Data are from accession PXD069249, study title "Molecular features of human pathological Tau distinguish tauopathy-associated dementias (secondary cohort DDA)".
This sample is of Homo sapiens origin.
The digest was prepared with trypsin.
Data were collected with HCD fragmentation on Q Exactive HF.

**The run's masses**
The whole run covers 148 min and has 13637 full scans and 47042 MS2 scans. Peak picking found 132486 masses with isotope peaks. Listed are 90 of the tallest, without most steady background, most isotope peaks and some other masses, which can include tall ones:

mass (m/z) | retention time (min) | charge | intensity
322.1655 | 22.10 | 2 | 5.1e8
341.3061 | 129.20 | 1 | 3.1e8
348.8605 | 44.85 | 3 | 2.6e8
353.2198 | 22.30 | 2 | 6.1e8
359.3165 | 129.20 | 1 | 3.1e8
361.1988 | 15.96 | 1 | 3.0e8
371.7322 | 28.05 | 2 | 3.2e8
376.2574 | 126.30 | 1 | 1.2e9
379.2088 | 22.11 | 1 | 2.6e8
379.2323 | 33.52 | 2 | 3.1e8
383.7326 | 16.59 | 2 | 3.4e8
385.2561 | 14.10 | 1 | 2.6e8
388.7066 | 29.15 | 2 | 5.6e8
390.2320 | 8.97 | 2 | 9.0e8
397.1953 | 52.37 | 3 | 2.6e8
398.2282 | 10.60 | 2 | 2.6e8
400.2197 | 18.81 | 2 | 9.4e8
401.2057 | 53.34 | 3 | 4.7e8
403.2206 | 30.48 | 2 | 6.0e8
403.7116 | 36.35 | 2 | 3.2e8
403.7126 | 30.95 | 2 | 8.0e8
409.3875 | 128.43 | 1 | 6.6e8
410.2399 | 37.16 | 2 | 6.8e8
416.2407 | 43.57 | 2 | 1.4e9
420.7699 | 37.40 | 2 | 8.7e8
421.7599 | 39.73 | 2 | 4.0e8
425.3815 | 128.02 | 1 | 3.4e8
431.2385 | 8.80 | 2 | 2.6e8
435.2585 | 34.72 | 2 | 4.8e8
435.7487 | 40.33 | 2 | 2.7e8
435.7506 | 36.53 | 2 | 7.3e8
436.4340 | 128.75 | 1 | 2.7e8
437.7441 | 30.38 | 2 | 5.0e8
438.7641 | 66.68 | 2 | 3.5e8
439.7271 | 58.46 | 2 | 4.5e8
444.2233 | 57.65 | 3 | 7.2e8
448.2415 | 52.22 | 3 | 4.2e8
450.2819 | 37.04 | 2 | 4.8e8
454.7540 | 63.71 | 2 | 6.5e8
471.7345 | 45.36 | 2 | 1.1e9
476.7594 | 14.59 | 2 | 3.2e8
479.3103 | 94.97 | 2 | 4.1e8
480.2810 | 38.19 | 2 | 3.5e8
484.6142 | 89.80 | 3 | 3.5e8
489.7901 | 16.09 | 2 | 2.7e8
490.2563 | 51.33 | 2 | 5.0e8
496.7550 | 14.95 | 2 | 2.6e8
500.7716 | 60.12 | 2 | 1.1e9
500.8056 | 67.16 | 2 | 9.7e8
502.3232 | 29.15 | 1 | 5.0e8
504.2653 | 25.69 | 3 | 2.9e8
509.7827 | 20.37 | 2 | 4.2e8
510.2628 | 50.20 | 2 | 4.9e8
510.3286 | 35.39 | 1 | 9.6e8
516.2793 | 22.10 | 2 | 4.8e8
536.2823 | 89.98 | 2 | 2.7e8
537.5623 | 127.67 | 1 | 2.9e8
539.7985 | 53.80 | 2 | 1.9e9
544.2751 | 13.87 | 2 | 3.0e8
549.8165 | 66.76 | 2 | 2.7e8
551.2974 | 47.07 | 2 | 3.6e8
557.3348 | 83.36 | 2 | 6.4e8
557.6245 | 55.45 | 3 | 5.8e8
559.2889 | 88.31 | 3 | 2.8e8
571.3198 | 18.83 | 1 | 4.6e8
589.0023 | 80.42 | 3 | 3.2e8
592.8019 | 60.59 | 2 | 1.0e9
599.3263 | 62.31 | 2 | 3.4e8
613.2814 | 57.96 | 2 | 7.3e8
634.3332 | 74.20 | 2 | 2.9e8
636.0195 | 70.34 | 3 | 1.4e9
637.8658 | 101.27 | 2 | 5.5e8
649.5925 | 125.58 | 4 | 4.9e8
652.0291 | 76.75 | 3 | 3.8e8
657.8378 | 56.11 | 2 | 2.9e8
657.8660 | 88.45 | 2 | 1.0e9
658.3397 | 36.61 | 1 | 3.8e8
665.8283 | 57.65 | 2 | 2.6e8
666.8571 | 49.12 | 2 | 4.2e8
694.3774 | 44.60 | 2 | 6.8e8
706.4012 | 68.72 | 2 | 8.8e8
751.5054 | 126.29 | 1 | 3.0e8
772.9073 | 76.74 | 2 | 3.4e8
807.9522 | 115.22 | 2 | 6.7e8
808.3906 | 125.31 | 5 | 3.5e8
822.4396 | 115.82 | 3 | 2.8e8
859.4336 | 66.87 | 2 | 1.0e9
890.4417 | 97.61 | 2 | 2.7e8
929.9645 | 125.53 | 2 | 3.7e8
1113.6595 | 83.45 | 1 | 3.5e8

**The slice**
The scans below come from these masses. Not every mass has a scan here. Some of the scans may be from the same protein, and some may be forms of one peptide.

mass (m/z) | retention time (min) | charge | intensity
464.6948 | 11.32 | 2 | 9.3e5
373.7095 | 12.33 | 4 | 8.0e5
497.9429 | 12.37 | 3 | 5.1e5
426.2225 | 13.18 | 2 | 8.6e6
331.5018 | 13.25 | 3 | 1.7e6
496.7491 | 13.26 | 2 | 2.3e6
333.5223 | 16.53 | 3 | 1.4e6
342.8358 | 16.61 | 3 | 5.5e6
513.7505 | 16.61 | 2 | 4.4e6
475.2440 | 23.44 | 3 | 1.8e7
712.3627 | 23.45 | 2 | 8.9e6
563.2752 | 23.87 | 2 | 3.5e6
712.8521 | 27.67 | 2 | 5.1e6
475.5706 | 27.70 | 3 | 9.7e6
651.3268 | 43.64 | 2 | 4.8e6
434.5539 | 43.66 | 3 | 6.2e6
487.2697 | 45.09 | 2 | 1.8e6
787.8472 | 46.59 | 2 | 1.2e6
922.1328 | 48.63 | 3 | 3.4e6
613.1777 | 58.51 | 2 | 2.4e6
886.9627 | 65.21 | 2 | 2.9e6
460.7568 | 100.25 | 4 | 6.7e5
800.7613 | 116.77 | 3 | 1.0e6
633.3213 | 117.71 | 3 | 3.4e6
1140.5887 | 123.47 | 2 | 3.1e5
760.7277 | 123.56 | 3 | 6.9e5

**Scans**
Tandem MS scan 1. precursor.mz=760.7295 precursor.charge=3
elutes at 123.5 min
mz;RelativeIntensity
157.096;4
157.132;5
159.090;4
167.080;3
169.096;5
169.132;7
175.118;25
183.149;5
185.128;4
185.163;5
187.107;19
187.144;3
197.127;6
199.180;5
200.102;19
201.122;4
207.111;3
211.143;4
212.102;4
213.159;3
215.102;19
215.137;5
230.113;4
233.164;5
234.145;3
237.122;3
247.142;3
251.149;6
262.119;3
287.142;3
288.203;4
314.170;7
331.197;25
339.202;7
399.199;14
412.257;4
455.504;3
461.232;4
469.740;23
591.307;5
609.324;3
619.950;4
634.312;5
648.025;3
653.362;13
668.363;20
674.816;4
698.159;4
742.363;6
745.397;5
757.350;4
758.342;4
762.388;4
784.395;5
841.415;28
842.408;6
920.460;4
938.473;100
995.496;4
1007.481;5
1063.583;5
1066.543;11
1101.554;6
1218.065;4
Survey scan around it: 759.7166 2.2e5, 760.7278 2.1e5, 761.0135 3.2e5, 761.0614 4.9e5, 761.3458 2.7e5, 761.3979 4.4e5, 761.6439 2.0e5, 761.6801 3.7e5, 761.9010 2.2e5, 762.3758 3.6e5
First choice: AQAQPIQLTDLYPGMTYTLR (confidence 0.99)
Source protein: Neurofascin (NFASC, O94856)
Ions assigned: 175.118 [y1] | 288.203 [y2] | 653.362 [y5] | 784.395 [y6] | 841.415 [y7] | 938.473 [y8] | 469.740 [y8++] | 1101.554 [y9] | 200.102 [b2] | 399.199 [b4] | 609.324 [b6] | 1066.543 [b10] | 920.460 [y8-H2O] | 461.232 [y8-NH3++] | 183.149 [int(PI-CO)] | 187.144 [int(LT-CO)] | 197.127 [int(LT-H2O)] | 211.143 [int(PI)] | 215.137 [int(LT)] | 339.202 [int(QPI)] | 668.363 [int(PIQLTD)]

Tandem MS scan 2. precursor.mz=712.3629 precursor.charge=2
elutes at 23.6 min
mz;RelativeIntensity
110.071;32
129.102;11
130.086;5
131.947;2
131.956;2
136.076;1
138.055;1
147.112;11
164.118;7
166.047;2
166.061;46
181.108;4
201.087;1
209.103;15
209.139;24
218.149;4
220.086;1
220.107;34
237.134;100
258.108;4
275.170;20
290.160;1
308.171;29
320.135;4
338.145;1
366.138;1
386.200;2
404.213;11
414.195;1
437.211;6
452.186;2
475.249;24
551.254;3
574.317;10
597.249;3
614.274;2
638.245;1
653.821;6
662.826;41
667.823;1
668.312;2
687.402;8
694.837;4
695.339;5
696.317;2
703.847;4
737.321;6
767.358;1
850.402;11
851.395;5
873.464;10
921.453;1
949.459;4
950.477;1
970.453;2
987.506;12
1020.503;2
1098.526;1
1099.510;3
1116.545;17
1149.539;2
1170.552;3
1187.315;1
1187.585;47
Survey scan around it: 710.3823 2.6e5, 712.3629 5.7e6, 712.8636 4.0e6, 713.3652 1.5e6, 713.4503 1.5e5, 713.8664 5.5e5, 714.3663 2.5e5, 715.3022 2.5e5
First choice: VHAENGELVAEGAK (confidence 0.99)
Source protein: Dihydropyrimidinase-related protein 5 (DPYSL5, Q9BPU6)
Ions assigned: 147.112 [y1] | 218.149 [y2] | 275.170 [y3] | 404.213 [y4] | 475.249 [y5] | 574.317 [y6] | 687.402 [y7] | 873.464 [y9] | 987.506 [y10] | 1116.545 [y11] | 1187.585 [y12] | 662.826 [y13++] | 237.134 [b2] | 308.171 [b3] | 437.211 [b4] | 551.254 [b5] | 737.321 [b7] | 850.402 [b8] | 1020.503 [b10] | 1149.539 [b11] | 129.102 [y1-H2O] | 130.086 [y1-NH3] | 386.200 [y4-H2O] | 1170.552 [y12-NH3] | 653.821 [y13-H2O++] | 290.160 [b3-H2O] | 209.139 [a2] | 703.847 [parent-NH3++] | 181.108 [int(HA-CO)] | 201.087 [int(AE)] | 209.103 [int(HA)] | 258.108 [int(AEG)] | 320.135 [int(HAE-H2O)] | 338.145 [int(HAE)] | 414.195 [int(NGEL)] | 452.186 [int(HAEN)] | 110.071 [immonium H]

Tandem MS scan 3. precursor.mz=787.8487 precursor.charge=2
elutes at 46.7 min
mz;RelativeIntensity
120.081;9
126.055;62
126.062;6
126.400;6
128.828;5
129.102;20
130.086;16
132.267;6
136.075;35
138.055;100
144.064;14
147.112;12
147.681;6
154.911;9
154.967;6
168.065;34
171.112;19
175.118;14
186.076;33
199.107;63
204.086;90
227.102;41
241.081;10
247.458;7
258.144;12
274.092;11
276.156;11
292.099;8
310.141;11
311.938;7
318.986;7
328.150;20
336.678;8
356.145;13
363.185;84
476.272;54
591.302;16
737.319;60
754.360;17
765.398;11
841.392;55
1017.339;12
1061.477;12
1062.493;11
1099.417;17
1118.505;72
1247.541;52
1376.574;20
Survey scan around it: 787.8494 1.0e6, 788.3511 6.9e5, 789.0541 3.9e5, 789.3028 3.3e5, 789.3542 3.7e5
First choice: TPEEGGYSYDISEK (confidence 0.99)
Source protein: Microtubule-associated protein 1B (MAP1B, P46821)
Ions assigned: 147.112 [y1] | 276.156 [y2] | 363.185 [y3] | 476.272 [y4] | 591.302 [y5] | 754.360 [y6] | 841.392 [y7] | 1061.477 [y9] | 1118.505 [y10] | 1247.541 [y11] | 1376.574 [y12] | 737.319 [y13++] | 199.107 [b2] | 328.150 [b3] | 1099.417 [b10] | 129.102 [y1-H2O] | 130.086 [y1-NH3] | 258.144 [y2-H2O] | 310.141 [b3-H2O] | 171.112 [a2] | 227.102 [int(PE)] | 356.145 [int(PEE)] | 136.075 [immonium Y]

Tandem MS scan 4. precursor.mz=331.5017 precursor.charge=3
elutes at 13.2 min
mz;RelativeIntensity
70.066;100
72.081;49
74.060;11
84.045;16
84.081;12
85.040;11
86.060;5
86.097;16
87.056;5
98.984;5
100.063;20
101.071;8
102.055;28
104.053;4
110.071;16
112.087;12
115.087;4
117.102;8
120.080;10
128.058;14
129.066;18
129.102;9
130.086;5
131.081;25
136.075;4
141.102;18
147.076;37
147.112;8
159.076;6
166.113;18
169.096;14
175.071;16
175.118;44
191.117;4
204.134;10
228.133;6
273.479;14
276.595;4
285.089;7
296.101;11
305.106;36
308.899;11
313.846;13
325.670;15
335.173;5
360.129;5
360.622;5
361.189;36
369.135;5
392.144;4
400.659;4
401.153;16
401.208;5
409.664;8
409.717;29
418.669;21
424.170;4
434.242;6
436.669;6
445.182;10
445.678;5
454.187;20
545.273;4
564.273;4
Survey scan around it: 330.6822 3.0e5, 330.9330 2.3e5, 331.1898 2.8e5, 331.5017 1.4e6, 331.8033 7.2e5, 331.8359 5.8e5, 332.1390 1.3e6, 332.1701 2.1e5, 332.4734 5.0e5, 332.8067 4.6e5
First choice: SSPAFGDRR (confidence 0.98)
Source protein: Delta-aminolevulinic acid dehydratase (ALAD, P13716)
Ions assigned: 175.118 [y1] | 166.113 [y2++] | 325.670 [y5++] | 361.189 [y6++] | 409.717 [y7++] | 273.479 [y7+++] | 175.071 [b2] | 147.076 [a2] | 70.066 [immonium P] | 112.087 [immonium R-NH3] | 120.080 [immonium F]

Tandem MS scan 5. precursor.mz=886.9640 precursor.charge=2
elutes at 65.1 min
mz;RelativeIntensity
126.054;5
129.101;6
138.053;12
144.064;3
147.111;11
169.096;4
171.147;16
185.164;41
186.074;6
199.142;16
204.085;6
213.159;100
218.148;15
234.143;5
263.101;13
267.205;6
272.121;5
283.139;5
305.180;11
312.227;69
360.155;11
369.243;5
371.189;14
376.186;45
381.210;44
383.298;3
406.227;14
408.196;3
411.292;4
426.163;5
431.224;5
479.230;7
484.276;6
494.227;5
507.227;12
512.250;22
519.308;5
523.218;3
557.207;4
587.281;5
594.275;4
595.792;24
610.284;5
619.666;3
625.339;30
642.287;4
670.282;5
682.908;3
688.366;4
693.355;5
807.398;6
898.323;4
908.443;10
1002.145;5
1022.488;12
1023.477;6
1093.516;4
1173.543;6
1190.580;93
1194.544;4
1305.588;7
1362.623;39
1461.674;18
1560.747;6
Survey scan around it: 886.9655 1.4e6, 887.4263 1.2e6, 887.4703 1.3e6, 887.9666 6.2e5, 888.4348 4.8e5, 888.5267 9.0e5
First choice: VIVVGN[+0.9840]PANTNC[+71.0371]LTASK (confidence 0.99)
Source protein: Malate dehydrogenase, cytoplasmic (MDH1, P40925)
Ions assigned: 147.111 [y1] | 234.143 [y2] | 305.180 [y3] | 406.227 [y4] | 519.308 [y5] | 693.355 [y6] | 807.398 [y7] | 908.443 [y8] | 1022.488 [y9] | 1093.516 [y10] | 1190.580 [y11] | 595.792 [y11++] | 1305.588 [y12] | 1362.623 [y13] | 1461.674 [y14] | 1560.747 [y15] | 213.159 [b2] | 312.227 [b3] | 411.292 [b4] | 129.101 [y1-H2O] | 1173.543 [y11-NH3] | 587.281 [y11-NH3++] | 185.164 [a2] | 383.298 [a4] | 169.096 [int(PA)] | 171.147 [int(VV-CO)] | 199.142 [int(VV)] | 272.121 [int(VGN[+0.9840])] | 283.139 [int(PAN)] | 371.189 [int(VVGN[+0.9840])]

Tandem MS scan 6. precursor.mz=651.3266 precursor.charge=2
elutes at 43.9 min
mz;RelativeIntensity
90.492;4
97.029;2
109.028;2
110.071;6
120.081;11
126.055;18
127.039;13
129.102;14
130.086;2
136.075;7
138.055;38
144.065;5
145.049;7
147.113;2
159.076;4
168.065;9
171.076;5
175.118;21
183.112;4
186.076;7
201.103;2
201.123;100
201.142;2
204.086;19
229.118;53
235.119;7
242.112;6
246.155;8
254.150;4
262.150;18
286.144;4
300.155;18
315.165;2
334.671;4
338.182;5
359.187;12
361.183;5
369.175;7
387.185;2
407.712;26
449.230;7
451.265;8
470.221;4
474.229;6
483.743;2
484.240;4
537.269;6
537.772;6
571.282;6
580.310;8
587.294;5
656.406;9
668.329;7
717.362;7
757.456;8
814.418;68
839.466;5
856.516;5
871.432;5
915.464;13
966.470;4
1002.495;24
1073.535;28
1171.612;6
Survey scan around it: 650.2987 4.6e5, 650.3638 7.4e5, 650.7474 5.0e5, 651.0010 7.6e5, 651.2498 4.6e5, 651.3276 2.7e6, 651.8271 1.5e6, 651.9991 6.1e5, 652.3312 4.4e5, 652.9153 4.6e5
First choice: DIASTPHELYR (confidence 0.99)
Source protein: Collagen alpha-2(VI) chain (COL6A2, P12110)
Ions assigned: 175.118 [y1] | 338.182 [y2] | 451.265 [y3] | 580.310 [y4] | 717.362 [y5] | 359.187 [y5++] | 814.418 [y6] | 407.712 [y6++] | 915.464 [y7] | 1002.495 [y8] | 1073.535 [y9] | 537.269 [y9++] | 229.118 [b2] | 300.155 [b3] | 387.185 [b4] | 449.230 [y7-H2O++] | 369.175 [b4-H2O] | 470.221 [b5-H2O] | 201.123 [a2] | 159.076 [int(AS)] | 235.119 [int(PH)] | 110.071 [immonium H] | 136.075 [immonium Y] | 537.772 [y9++ iso1]

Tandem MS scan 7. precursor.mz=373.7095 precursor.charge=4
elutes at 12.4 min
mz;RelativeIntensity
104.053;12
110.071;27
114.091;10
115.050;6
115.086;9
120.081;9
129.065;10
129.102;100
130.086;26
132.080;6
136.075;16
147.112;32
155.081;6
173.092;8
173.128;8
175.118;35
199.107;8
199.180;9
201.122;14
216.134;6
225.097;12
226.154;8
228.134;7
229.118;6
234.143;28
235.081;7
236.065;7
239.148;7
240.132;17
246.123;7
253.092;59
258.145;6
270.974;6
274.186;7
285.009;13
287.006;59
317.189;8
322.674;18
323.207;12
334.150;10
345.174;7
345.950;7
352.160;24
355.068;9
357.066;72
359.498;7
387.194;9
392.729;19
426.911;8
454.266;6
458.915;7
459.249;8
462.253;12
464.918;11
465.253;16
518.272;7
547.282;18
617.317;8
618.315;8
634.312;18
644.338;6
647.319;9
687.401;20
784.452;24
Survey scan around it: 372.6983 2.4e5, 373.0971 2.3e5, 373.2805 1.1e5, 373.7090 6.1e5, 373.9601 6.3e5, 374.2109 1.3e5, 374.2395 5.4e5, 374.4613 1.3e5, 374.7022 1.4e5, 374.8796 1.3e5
First choice: VN[+0.9840]HVEKPPKVESK (confidence 0.95)
Source protein: Microtubule-associated protein 1B (MAP1B, P46821)
Ions assigned: 147.112 [y1] | 234.143 [y2] | 462.253 [y4] | 687.401 [y6] | 784.452 [y7] | 392.729 [y7++] | 464.918 [y12+++] | 352.160 [b3] | 129.102 [y1-H2O] | 130.086 [y1-NH3] | 216.134 [y2-H2O] | 345.174 [y3-H2O] | 173.092 [y3-H2O++] | 334.150 [b3-H2O] | 323.207 [int(KPP)] | 454.266 [int(VEKP)] | 110.071 [immonium H] | 465.253 [y12+++ iso1]

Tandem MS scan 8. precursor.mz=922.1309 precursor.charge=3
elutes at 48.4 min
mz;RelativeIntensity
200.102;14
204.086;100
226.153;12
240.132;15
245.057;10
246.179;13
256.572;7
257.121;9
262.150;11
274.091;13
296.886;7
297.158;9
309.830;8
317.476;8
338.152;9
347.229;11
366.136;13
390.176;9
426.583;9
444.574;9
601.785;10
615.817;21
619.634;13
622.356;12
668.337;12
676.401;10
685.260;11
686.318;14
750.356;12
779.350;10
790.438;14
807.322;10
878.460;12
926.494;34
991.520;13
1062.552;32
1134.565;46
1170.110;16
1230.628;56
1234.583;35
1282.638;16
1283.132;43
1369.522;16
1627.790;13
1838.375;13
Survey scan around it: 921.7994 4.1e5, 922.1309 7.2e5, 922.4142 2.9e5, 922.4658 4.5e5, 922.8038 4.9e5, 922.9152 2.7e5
First choice: no confident match

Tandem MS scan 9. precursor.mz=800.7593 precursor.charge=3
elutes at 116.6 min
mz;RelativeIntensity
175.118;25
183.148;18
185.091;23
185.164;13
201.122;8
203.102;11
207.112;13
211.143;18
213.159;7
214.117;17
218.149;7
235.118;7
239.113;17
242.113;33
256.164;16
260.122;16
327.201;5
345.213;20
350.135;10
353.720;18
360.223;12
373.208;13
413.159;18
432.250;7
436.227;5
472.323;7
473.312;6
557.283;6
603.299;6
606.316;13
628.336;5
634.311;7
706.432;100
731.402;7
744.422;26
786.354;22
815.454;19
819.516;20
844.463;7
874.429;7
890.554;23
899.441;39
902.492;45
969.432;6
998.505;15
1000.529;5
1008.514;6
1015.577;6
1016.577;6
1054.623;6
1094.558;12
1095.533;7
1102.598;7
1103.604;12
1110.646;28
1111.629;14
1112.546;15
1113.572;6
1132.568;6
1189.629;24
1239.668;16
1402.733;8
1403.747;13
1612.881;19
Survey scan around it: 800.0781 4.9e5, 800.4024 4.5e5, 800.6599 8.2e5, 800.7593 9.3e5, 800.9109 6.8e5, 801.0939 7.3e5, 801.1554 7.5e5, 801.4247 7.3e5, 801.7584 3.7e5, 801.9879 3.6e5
First choice: THC[+71.0371]PIYLVNVSSISAGDVIAAAK (confidence 0.99)
Source protein: Dihydropyrimidinase-related protein 5 (DPYSL5, Q9BPU6)
Ions assigned: 218.149 [y2] | 360.223 [y4] | 473.312 [y5] | 744.422 [y8] | 815.454 [y9] | 902.492 [y10] | 1015.577 [y11] | 1102.598 [y12] | 1189.629 [y13] | 1402.733 [y15] | 239.113 [b2] | 413.159 [b3] | 786.354 [b6] | 899.441 [b7] | 998.505 [b8] | 1112.546 [b9] | 606.316 [b10++] | 201.122 [y2-NH3] | 1094.558 [b9-H2O] | 1095.533 [b9-NH3] | 214.117 [int(AAA)] | 256.164 [int(IAA)] | 327.201 [int(LVN)] | 1016.577 [y11 iso1] | 1403.747 [y15 iso1]

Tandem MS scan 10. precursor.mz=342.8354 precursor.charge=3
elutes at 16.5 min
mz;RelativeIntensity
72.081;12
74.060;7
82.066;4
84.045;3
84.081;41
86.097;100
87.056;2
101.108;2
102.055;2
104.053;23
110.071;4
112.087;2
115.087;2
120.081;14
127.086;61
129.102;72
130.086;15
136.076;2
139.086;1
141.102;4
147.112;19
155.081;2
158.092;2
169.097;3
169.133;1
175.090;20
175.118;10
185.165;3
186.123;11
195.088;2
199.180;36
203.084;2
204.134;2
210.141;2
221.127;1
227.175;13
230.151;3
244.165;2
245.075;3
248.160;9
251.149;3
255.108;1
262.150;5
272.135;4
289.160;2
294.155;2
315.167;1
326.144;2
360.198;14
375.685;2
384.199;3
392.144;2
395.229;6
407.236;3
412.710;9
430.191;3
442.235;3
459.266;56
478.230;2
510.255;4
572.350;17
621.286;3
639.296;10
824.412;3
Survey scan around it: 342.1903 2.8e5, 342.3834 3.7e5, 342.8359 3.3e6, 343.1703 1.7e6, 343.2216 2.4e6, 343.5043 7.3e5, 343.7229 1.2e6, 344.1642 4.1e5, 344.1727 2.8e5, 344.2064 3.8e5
First choice: AMGKEDFTK (confidence 0.99)
Source protein: Dihydropyrimidinase-related protein 5 (DPYSL5, Q9BPU6)
Ions assigned: 147.112 [y1] | 74.060 [y1++] | 248.160 [y2] | 395.229 [y3] | 510.255 [y4] | 639.296 [y5] | 384.199 [y6++] | 824.412 [y7] | 412.710 [y7++] | 478.230 [y8++] | 203.084 [b2] | 129.102 [y1-H2O] | 130.086 [y1-NH3] | 230.151 [y2-H2O] | 621.286 [y5-H2O] | 375.685 [y6-NH3++] | 175.090 [a2] | 315.167 [int(GKE)] | 392.144 [int(EDF)] | 430.191 [int(GKED)] | 84.045 [immonium E-H2O] | 84.081 [immonium K-NH3] | 101.108 [immonium K] | 102.055 [immonium E] | 104.053 [immonium M] | 120.081 [immonium F]

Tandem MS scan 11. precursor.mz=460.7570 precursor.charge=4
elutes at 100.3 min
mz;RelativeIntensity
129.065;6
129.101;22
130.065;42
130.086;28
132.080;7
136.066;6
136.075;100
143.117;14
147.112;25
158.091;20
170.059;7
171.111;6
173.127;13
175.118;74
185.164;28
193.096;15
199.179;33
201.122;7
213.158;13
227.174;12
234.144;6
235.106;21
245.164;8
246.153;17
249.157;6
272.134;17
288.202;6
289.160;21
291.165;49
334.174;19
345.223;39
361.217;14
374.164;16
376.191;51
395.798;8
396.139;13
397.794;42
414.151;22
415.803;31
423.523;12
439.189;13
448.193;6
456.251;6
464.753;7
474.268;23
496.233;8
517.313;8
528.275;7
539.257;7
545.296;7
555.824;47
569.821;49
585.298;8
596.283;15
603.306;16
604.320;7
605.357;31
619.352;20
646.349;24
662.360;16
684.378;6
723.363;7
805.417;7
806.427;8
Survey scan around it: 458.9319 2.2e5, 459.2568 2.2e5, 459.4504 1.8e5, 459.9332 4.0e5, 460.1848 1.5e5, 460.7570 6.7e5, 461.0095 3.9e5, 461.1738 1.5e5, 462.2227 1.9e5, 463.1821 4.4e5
First choice: RLEEMLRPLVEEGLR (confidence 0.99)
Source protein: Delta-aminolevulinic acid dehydratase (ALAD, P13716)
Ions assigned: 175.118 [y1] | 288.202 [y2] | 345.223 [y3] | 474.268 [y4] | 603.306 [y5] | 528.275 [b4] | 464.753 [b7++] | 569.821 [b9++] | 619.352 [b10++] | 456.251 [b11+++] | 158.091 [y1-NH3] | 585.298 [y5-H2O]

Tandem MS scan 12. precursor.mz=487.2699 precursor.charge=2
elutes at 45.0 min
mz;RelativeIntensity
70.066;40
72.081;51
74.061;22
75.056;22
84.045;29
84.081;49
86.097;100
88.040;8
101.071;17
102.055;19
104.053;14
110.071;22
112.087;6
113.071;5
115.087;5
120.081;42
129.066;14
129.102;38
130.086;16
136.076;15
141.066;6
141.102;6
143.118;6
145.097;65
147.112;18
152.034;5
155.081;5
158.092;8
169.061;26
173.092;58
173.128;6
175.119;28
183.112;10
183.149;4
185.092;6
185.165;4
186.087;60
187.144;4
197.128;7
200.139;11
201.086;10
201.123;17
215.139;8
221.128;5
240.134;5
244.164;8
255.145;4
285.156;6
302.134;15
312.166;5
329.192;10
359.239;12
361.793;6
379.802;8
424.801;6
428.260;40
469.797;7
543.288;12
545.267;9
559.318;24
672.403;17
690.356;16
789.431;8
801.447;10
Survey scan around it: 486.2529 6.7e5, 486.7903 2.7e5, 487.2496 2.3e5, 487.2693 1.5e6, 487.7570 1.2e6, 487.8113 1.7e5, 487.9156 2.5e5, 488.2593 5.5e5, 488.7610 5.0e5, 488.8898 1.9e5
First choice: TAELAEALR (confidence 0.98)
Source protein: Contactin-associated protein 1 (CNTNAP1, P78357)
Ions assigned: 175.119 [y1] | 359.239 [y3] | 559.318 [y5] | 672.403 [y6] | 801.447 [y7] | 173.092 [b2] | 302.134 [b3] | 158.092 [y1-NH3] | 155.081 [b2-H2O] | 74.061 [a1] | 145.097 [a2] | 84.045 [immonium E-H2O] | 86.097 [immonium L/I] | 102.055 [immonium E] | 112.087 [immonium R-NH3]

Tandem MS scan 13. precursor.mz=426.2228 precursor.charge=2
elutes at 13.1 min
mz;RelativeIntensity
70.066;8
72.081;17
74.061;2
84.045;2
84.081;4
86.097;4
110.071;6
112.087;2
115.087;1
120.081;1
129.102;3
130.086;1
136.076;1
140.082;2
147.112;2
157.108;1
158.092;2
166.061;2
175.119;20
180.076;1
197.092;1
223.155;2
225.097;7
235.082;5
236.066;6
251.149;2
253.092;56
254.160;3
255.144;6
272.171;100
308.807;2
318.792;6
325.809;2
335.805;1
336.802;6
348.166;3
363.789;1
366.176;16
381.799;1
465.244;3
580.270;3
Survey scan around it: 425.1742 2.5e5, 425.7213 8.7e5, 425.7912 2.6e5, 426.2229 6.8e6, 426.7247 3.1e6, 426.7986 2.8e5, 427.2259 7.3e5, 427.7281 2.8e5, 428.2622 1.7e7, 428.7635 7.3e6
First choice: DHIVDPR (confidence 0.99)
Source protein: Neurofascin (NFASC, O94856)
Ions assigned: 175.119 [y1] | 272.171 [y2] | 253.092 [b2] | 366.176 [b3] | 465.244 [b4] | 580.270 [b5] | 157.108 [y1-H2O] | 158.092 [y1-NH3] | 254.160 [y2-H2O] | 255.144 [y2-NH3] | 235.082 [b2-H2O] | 348.166 [b3-H2O] | 225.097 [a2] | 223.155 [int(HI-CO)] | 251.149 [int(HI)] | 70.066 [immonium P] | 72.081 [immonium V] | 86.097 [immonium L/I] | 110.071 [immonium H] | 112.087 [immonium R-NH3]

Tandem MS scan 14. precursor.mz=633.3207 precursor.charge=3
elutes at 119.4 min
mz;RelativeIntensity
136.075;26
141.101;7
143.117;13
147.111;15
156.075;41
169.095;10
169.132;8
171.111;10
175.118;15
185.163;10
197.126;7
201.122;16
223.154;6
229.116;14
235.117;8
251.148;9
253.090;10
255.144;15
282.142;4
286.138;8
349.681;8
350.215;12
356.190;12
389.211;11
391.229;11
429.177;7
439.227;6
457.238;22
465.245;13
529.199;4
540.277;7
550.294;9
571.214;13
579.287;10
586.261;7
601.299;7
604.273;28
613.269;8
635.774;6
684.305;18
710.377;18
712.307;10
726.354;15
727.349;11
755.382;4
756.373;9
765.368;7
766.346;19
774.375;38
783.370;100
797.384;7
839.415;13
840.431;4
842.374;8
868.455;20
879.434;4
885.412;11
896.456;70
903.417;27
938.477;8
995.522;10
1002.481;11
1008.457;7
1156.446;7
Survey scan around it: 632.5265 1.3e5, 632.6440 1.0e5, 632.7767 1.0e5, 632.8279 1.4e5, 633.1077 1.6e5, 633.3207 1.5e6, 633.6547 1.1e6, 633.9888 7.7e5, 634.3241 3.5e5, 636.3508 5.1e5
First choice: VAPFPFEDVYTGLC[+71.0371]IR (confidence 0.60)
Source protein: UDP-GlcNAc:betaGal beta-1,3-N-acetylglucosaminyltransferase 8 (B3GNT8, Q7Z7M8), if the peptide is right
Ions assigned: 175.118 [y1] | 896.456 [y7] | 995.522 [y8] | 171.111 [b2] | 903.417 [b8] | 1002.481 [b9] | 879.434 [y7-NH3] | 885.412 [b8-H2O] | 143.117 [a2] | 136.075 [immonium Y]

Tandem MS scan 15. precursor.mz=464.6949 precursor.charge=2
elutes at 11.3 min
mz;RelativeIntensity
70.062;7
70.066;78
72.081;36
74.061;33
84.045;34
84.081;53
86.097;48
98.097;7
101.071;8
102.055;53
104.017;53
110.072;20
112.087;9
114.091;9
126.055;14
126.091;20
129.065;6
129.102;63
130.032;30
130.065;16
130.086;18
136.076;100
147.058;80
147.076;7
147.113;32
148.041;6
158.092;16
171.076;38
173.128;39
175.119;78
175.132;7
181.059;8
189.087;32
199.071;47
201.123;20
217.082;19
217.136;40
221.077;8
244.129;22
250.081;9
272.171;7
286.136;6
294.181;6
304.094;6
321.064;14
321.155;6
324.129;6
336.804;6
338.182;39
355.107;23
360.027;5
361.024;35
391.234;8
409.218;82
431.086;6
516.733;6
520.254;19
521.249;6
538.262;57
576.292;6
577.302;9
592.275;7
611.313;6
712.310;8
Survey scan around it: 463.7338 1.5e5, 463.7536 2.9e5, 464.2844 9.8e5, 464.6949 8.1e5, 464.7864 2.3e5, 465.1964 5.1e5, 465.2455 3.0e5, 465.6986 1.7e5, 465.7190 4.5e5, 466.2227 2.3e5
First choice: ESC[+71.0371]EAYR (confidence 0.99)
Source protein: Contactin-associated protein 1 (CNTNAP1, P78357)
Ions assigned: 175.119 [y1] | 338.182 [y2] | 409.218 [y3] | 538.262 [y4] | 712.310 [y5] | 217.082 [b2] | 158.092 [y1-NH3] | 321.155 [y2-NH3] | 520.254 [y4-H2O] | 199.071 [b2-H2O] | 102.055 [a1] | 189.087 [a2] | 84.045 [immonium E-H2O] | 112.087 [immonium R-NH3] | 136.076 [immonium Y]

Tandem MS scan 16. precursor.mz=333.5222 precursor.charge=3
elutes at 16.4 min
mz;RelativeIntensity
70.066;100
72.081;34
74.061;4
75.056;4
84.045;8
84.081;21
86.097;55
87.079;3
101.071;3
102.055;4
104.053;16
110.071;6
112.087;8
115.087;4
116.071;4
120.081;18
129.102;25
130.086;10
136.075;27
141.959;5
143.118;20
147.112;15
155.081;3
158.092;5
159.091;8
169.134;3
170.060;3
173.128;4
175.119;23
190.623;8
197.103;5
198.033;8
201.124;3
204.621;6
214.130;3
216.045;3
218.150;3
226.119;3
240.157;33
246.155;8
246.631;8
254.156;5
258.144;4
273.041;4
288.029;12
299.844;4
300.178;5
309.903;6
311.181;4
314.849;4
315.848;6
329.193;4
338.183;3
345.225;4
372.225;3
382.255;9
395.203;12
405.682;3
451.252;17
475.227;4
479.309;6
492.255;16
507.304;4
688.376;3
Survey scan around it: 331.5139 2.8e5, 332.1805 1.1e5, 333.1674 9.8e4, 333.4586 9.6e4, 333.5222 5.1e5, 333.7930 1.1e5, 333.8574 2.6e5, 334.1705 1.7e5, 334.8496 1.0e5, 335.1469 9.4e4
First choice: PGRPVPGYR (confidence 0.99)
Source protein: Contactin-associated protein 1 (CNTNAP1, P78357)
Ions assigned: 175.119 [y1] | 338.183 [y2] | 395.203 [y3] | 492.255 [y4] | 246.631 [y4++] | 688.376 [y6] | 451.252 [y8++] | 155.081 [b2] | 311.181 [b3] | 204.621 [b4++] | 507.304 [b5] | 254.156 [b5++] | 158.092 [y1-NH3] | 475.227 [y4-NH3] | 479.309 [a5] | 214.130 [int(GR)] | 70.066 [immonium P] | 72.081 [immonium V] | 112.087 [immonium R-NH3] | 136.075 [immonium Y]

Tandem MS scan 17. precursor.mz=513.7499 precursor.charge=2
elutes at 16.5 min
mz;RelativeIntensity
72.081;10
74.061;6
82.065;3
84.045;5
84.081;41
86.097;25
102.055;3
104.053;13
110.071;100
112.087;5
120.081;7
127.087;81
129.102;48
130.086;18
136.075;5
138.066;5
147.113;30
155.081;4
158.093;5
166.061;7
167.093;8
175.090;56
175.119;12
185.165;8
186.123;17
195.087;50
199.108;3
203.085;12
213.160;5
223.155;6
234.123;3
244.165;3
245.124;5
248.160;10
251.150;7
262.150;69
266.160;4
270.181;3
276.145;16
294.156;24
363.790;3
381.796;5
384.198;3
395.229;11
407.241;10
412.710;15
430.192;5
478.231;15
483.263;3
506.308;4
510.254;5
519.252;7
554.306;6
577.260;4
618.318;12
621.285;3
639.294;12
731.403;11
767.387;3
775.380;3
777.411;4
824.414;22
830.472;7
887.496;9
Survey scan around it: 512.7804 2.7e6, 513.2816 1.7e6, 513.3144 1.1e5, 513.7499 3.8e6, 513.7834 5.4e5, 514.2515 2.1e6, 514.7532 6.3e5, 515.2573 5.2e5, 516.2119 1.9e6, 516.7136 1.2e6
The same neutral mass as scan 10, at another charge and at about the same time. Recurring here: scan 10's y2, y3, y4, y5, y6++, y7, y7++ and y8++.
First choice: AMGKEDFTK (confidence 0.99)
Source protein: Dihydropyrimidinase-related protein 5 (DPYSL5, Q9BPU6)
Ions assigned: 147.113 [y1] | 248.160 [y2] | 395.229 [y3] | 510.254 [y4] | 639.294 [y5] | 767.387 [y6] | 384.198 [y6++] | 824.414 [y7] | 412.710 [y7++] | 478.231 [y8++] | 203.085 [b2] | 129.102 [y1-H2O] | 130.086 [y1-NH3] | 621.285 [y5-H2O] | 175.090 [a2] | 430.192 [int(GKED)] | 74.061 [immonium T] | 84.045 [immonium E-H2O] | 84.081 [immonium K-NH3] | 102.055 [immonium E] | 104.053 [immonium M] | 120.081 [immonium F]
Likely also present: HGVIVAADSR, charge 2, m/z 512.78; its peaks: 175.119 [y1] | 195.087 [b2] | 262.150 [y2] | 294.156 [b3] | 407.241 [b4] | 506.308 [b5] | 519.252 [y5] | 618.318 [y6] | 731.403 [y7] | 830.472 [y8] | 887.496 [y9]

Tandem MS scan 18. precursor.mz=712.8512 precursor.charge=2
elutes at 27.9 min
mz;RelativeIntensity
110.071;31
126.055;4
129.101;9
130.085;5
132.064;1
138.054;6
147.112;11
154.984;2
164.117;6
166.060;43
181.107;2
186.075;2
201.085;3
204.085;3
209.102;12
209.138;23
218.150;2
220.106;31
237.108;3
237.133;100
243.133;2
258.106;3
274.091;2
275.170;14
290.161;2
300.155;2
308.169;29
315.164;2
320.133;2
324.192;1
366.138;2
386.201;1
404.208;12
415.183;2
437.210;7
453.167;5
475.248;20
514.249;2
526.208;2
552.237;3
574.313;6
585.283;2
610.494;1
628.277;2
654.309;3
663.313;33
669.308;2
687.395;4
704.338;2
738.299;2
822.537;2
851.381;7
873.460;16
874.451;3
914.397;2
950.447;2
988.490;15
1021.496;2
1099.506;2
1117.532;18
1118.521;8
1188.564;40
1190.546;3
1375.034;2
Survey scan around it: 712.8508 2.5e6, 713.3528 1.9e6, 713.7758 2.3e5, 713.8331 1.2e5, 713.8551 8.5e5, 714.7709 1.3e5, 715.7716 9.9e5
Relative to scan 2, this peptide measures about 0.98 Da heavier. Shared peaks include scan 2's y1, y2, y3, y4, y5, y6, y7 and y9. Shifted by that mass: scan 2's b5 to 552.237, b7 to 738.299, b8 to 851.381, b10 to 1021.496, y10 to 988.490.
First choice: VHAEN[+0.9840]GELVAEGAK (confidence 0.99)
Source protein: Dihydropyrimidinase-related protein 5 (DPYSL5, Q9BPU6)
Ions assigned: 147.112 [y1] | 218.150 [y2] | 275.170 [y3] | 404.208 [y4] | 475.248 [y5] | 574.313 [y6] | 687.395 [y7] | 873.460 [y9] | 988.490 [y10] | 1117.532 [y11] | 1188.564 [y12] | 663.313 [y13++] | 237.133 [b2] | 308.169 [b3] | 437.210 [b4] | 552.237 [b5] | 738.299 [b7] | 851.381 [b8] | 950.447 [b9] | 1021.496 [b10] | 129.101 [y1-H2O] | 130.085 [y1-NH3] | 386.201 [y4-H2O] | 1099.506 [y11-H2O] | 654.309 [y13-H2O++] | 290.161 [b3-H2O] | 209.138 [a2] | 704.338 [parent-NH3++] | 181.107 [int(HA-CO)] | 201.085 [int(AE)] | 209.102 [int(HA)] | 243.133 [int(EL)] | 258.106 [int(AEG)] | 300.155 [int(GEL)] | 453.167 [int(HAEN[+0.9840])] | 110.071 [immonium H]

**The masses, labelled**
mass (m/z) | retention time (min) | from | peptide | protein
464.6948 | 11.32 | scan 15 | ESC[+71.0371]EAYR | CNTNAP1
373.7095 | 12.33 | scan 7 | VN[+0.9840]HVEKPPKVESK | MAP1B
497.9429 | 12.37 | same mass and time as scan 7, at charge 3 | VN[+0.9840]HVEKPPKVESK | MAP1B
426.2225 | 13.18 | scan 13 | DHIVDPR | NFASC
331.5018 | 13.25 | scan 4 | SSPAFGDRR | ALAD
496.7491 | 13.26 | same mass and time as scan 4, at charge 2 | SSPAFGDRR | ALAD
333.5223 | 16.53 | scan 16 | PGRPVPGYR | CNTNAP1
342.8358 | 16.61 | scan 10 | AMGKEDFTK | DPYSL5
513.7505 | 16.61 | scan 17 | AMGKEDFTK | DPYSL5
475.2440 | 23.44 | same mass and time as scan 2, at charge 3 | VHAENGELVAEGAK | DPYSL5
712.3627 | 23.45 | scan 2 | VHAENGELVAEGAK | DPYSL5
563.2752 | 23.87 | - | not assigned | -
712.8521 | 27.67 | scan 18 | VHAEN[+0.9840]GELVAEGAK | DPYSL5
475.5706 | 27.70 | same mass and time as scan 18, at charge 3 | VHAEN[+0.9840]GELVAEGAK | DPYSL5
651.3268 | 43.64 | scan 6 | DIASTPHELYR | COL6A2
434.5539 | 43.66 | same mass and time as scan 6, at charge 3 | DIASTPHELYR | COL6A2
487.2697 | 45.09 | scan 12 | TAELAEALR | CNTNAP1
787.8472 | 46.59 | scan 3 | TPEEGGYSYDISEK | MAP1B
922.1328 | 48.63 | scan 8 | not assigned | -
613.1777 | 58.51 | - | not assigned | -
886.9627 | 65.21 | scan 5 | VIVVGN[+0.9840]PANTNC[+71.0371]LTASK | MDH1
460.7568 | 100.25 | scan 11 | RLEEMLRPLVEEGLR | ALAD
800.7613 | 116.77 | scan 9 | THC[+71.0371]PIYLVNVSSISAGDVIAAAK | DPYSL5
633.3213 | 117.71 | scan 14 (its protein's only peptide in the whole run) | VAPFPFEDVYTGLC[+71.0371]IR (uncertain) | B3GNT8, if the peptide is right (rests on one peptide)
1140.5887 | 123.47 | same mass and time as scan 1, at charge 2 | AQAQPIQLTDLYPGMTYTLR | NFASC
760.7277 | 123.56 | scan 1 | AQAQPIQLTDLYPGMTYTLR | NFASC

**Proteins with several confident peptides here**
- Scans 1 and 13: 2 peptides of Neurofascin (NFASC, O94856). These scans cover residues 50-56 and 1164-1183 of its 1347 residues.
- Scans 2, 9, 10, 17 and 18: 3 peptides of Dihydropyrimidinase-related protein 5 (DPYSL5, Q9BPU6). These scans cover residues 190-203, 239-261 and 335-343 of its 564 residues.
- Scans 3 and 7: 2 peptides of Microtubule-associated protein 1B (MAP1B, P46821). These scans cover residues 571-583 and 1949-1962 of its 2468 residues.
- Scans 4 and 11: 2 peptides of Delta-aminolevulinic acid dehydratase (ALAD, P13716). These scans cover residues 60-74 and 214-222 of its 330 residues.
- Scans 12, 15 and 16: 3 peptides of Contactin-associated protein 1 (CNTNAP1, P78357). These scans cover residues 583-589, 1065-1073 and 1232-1240 of its 1384 residues.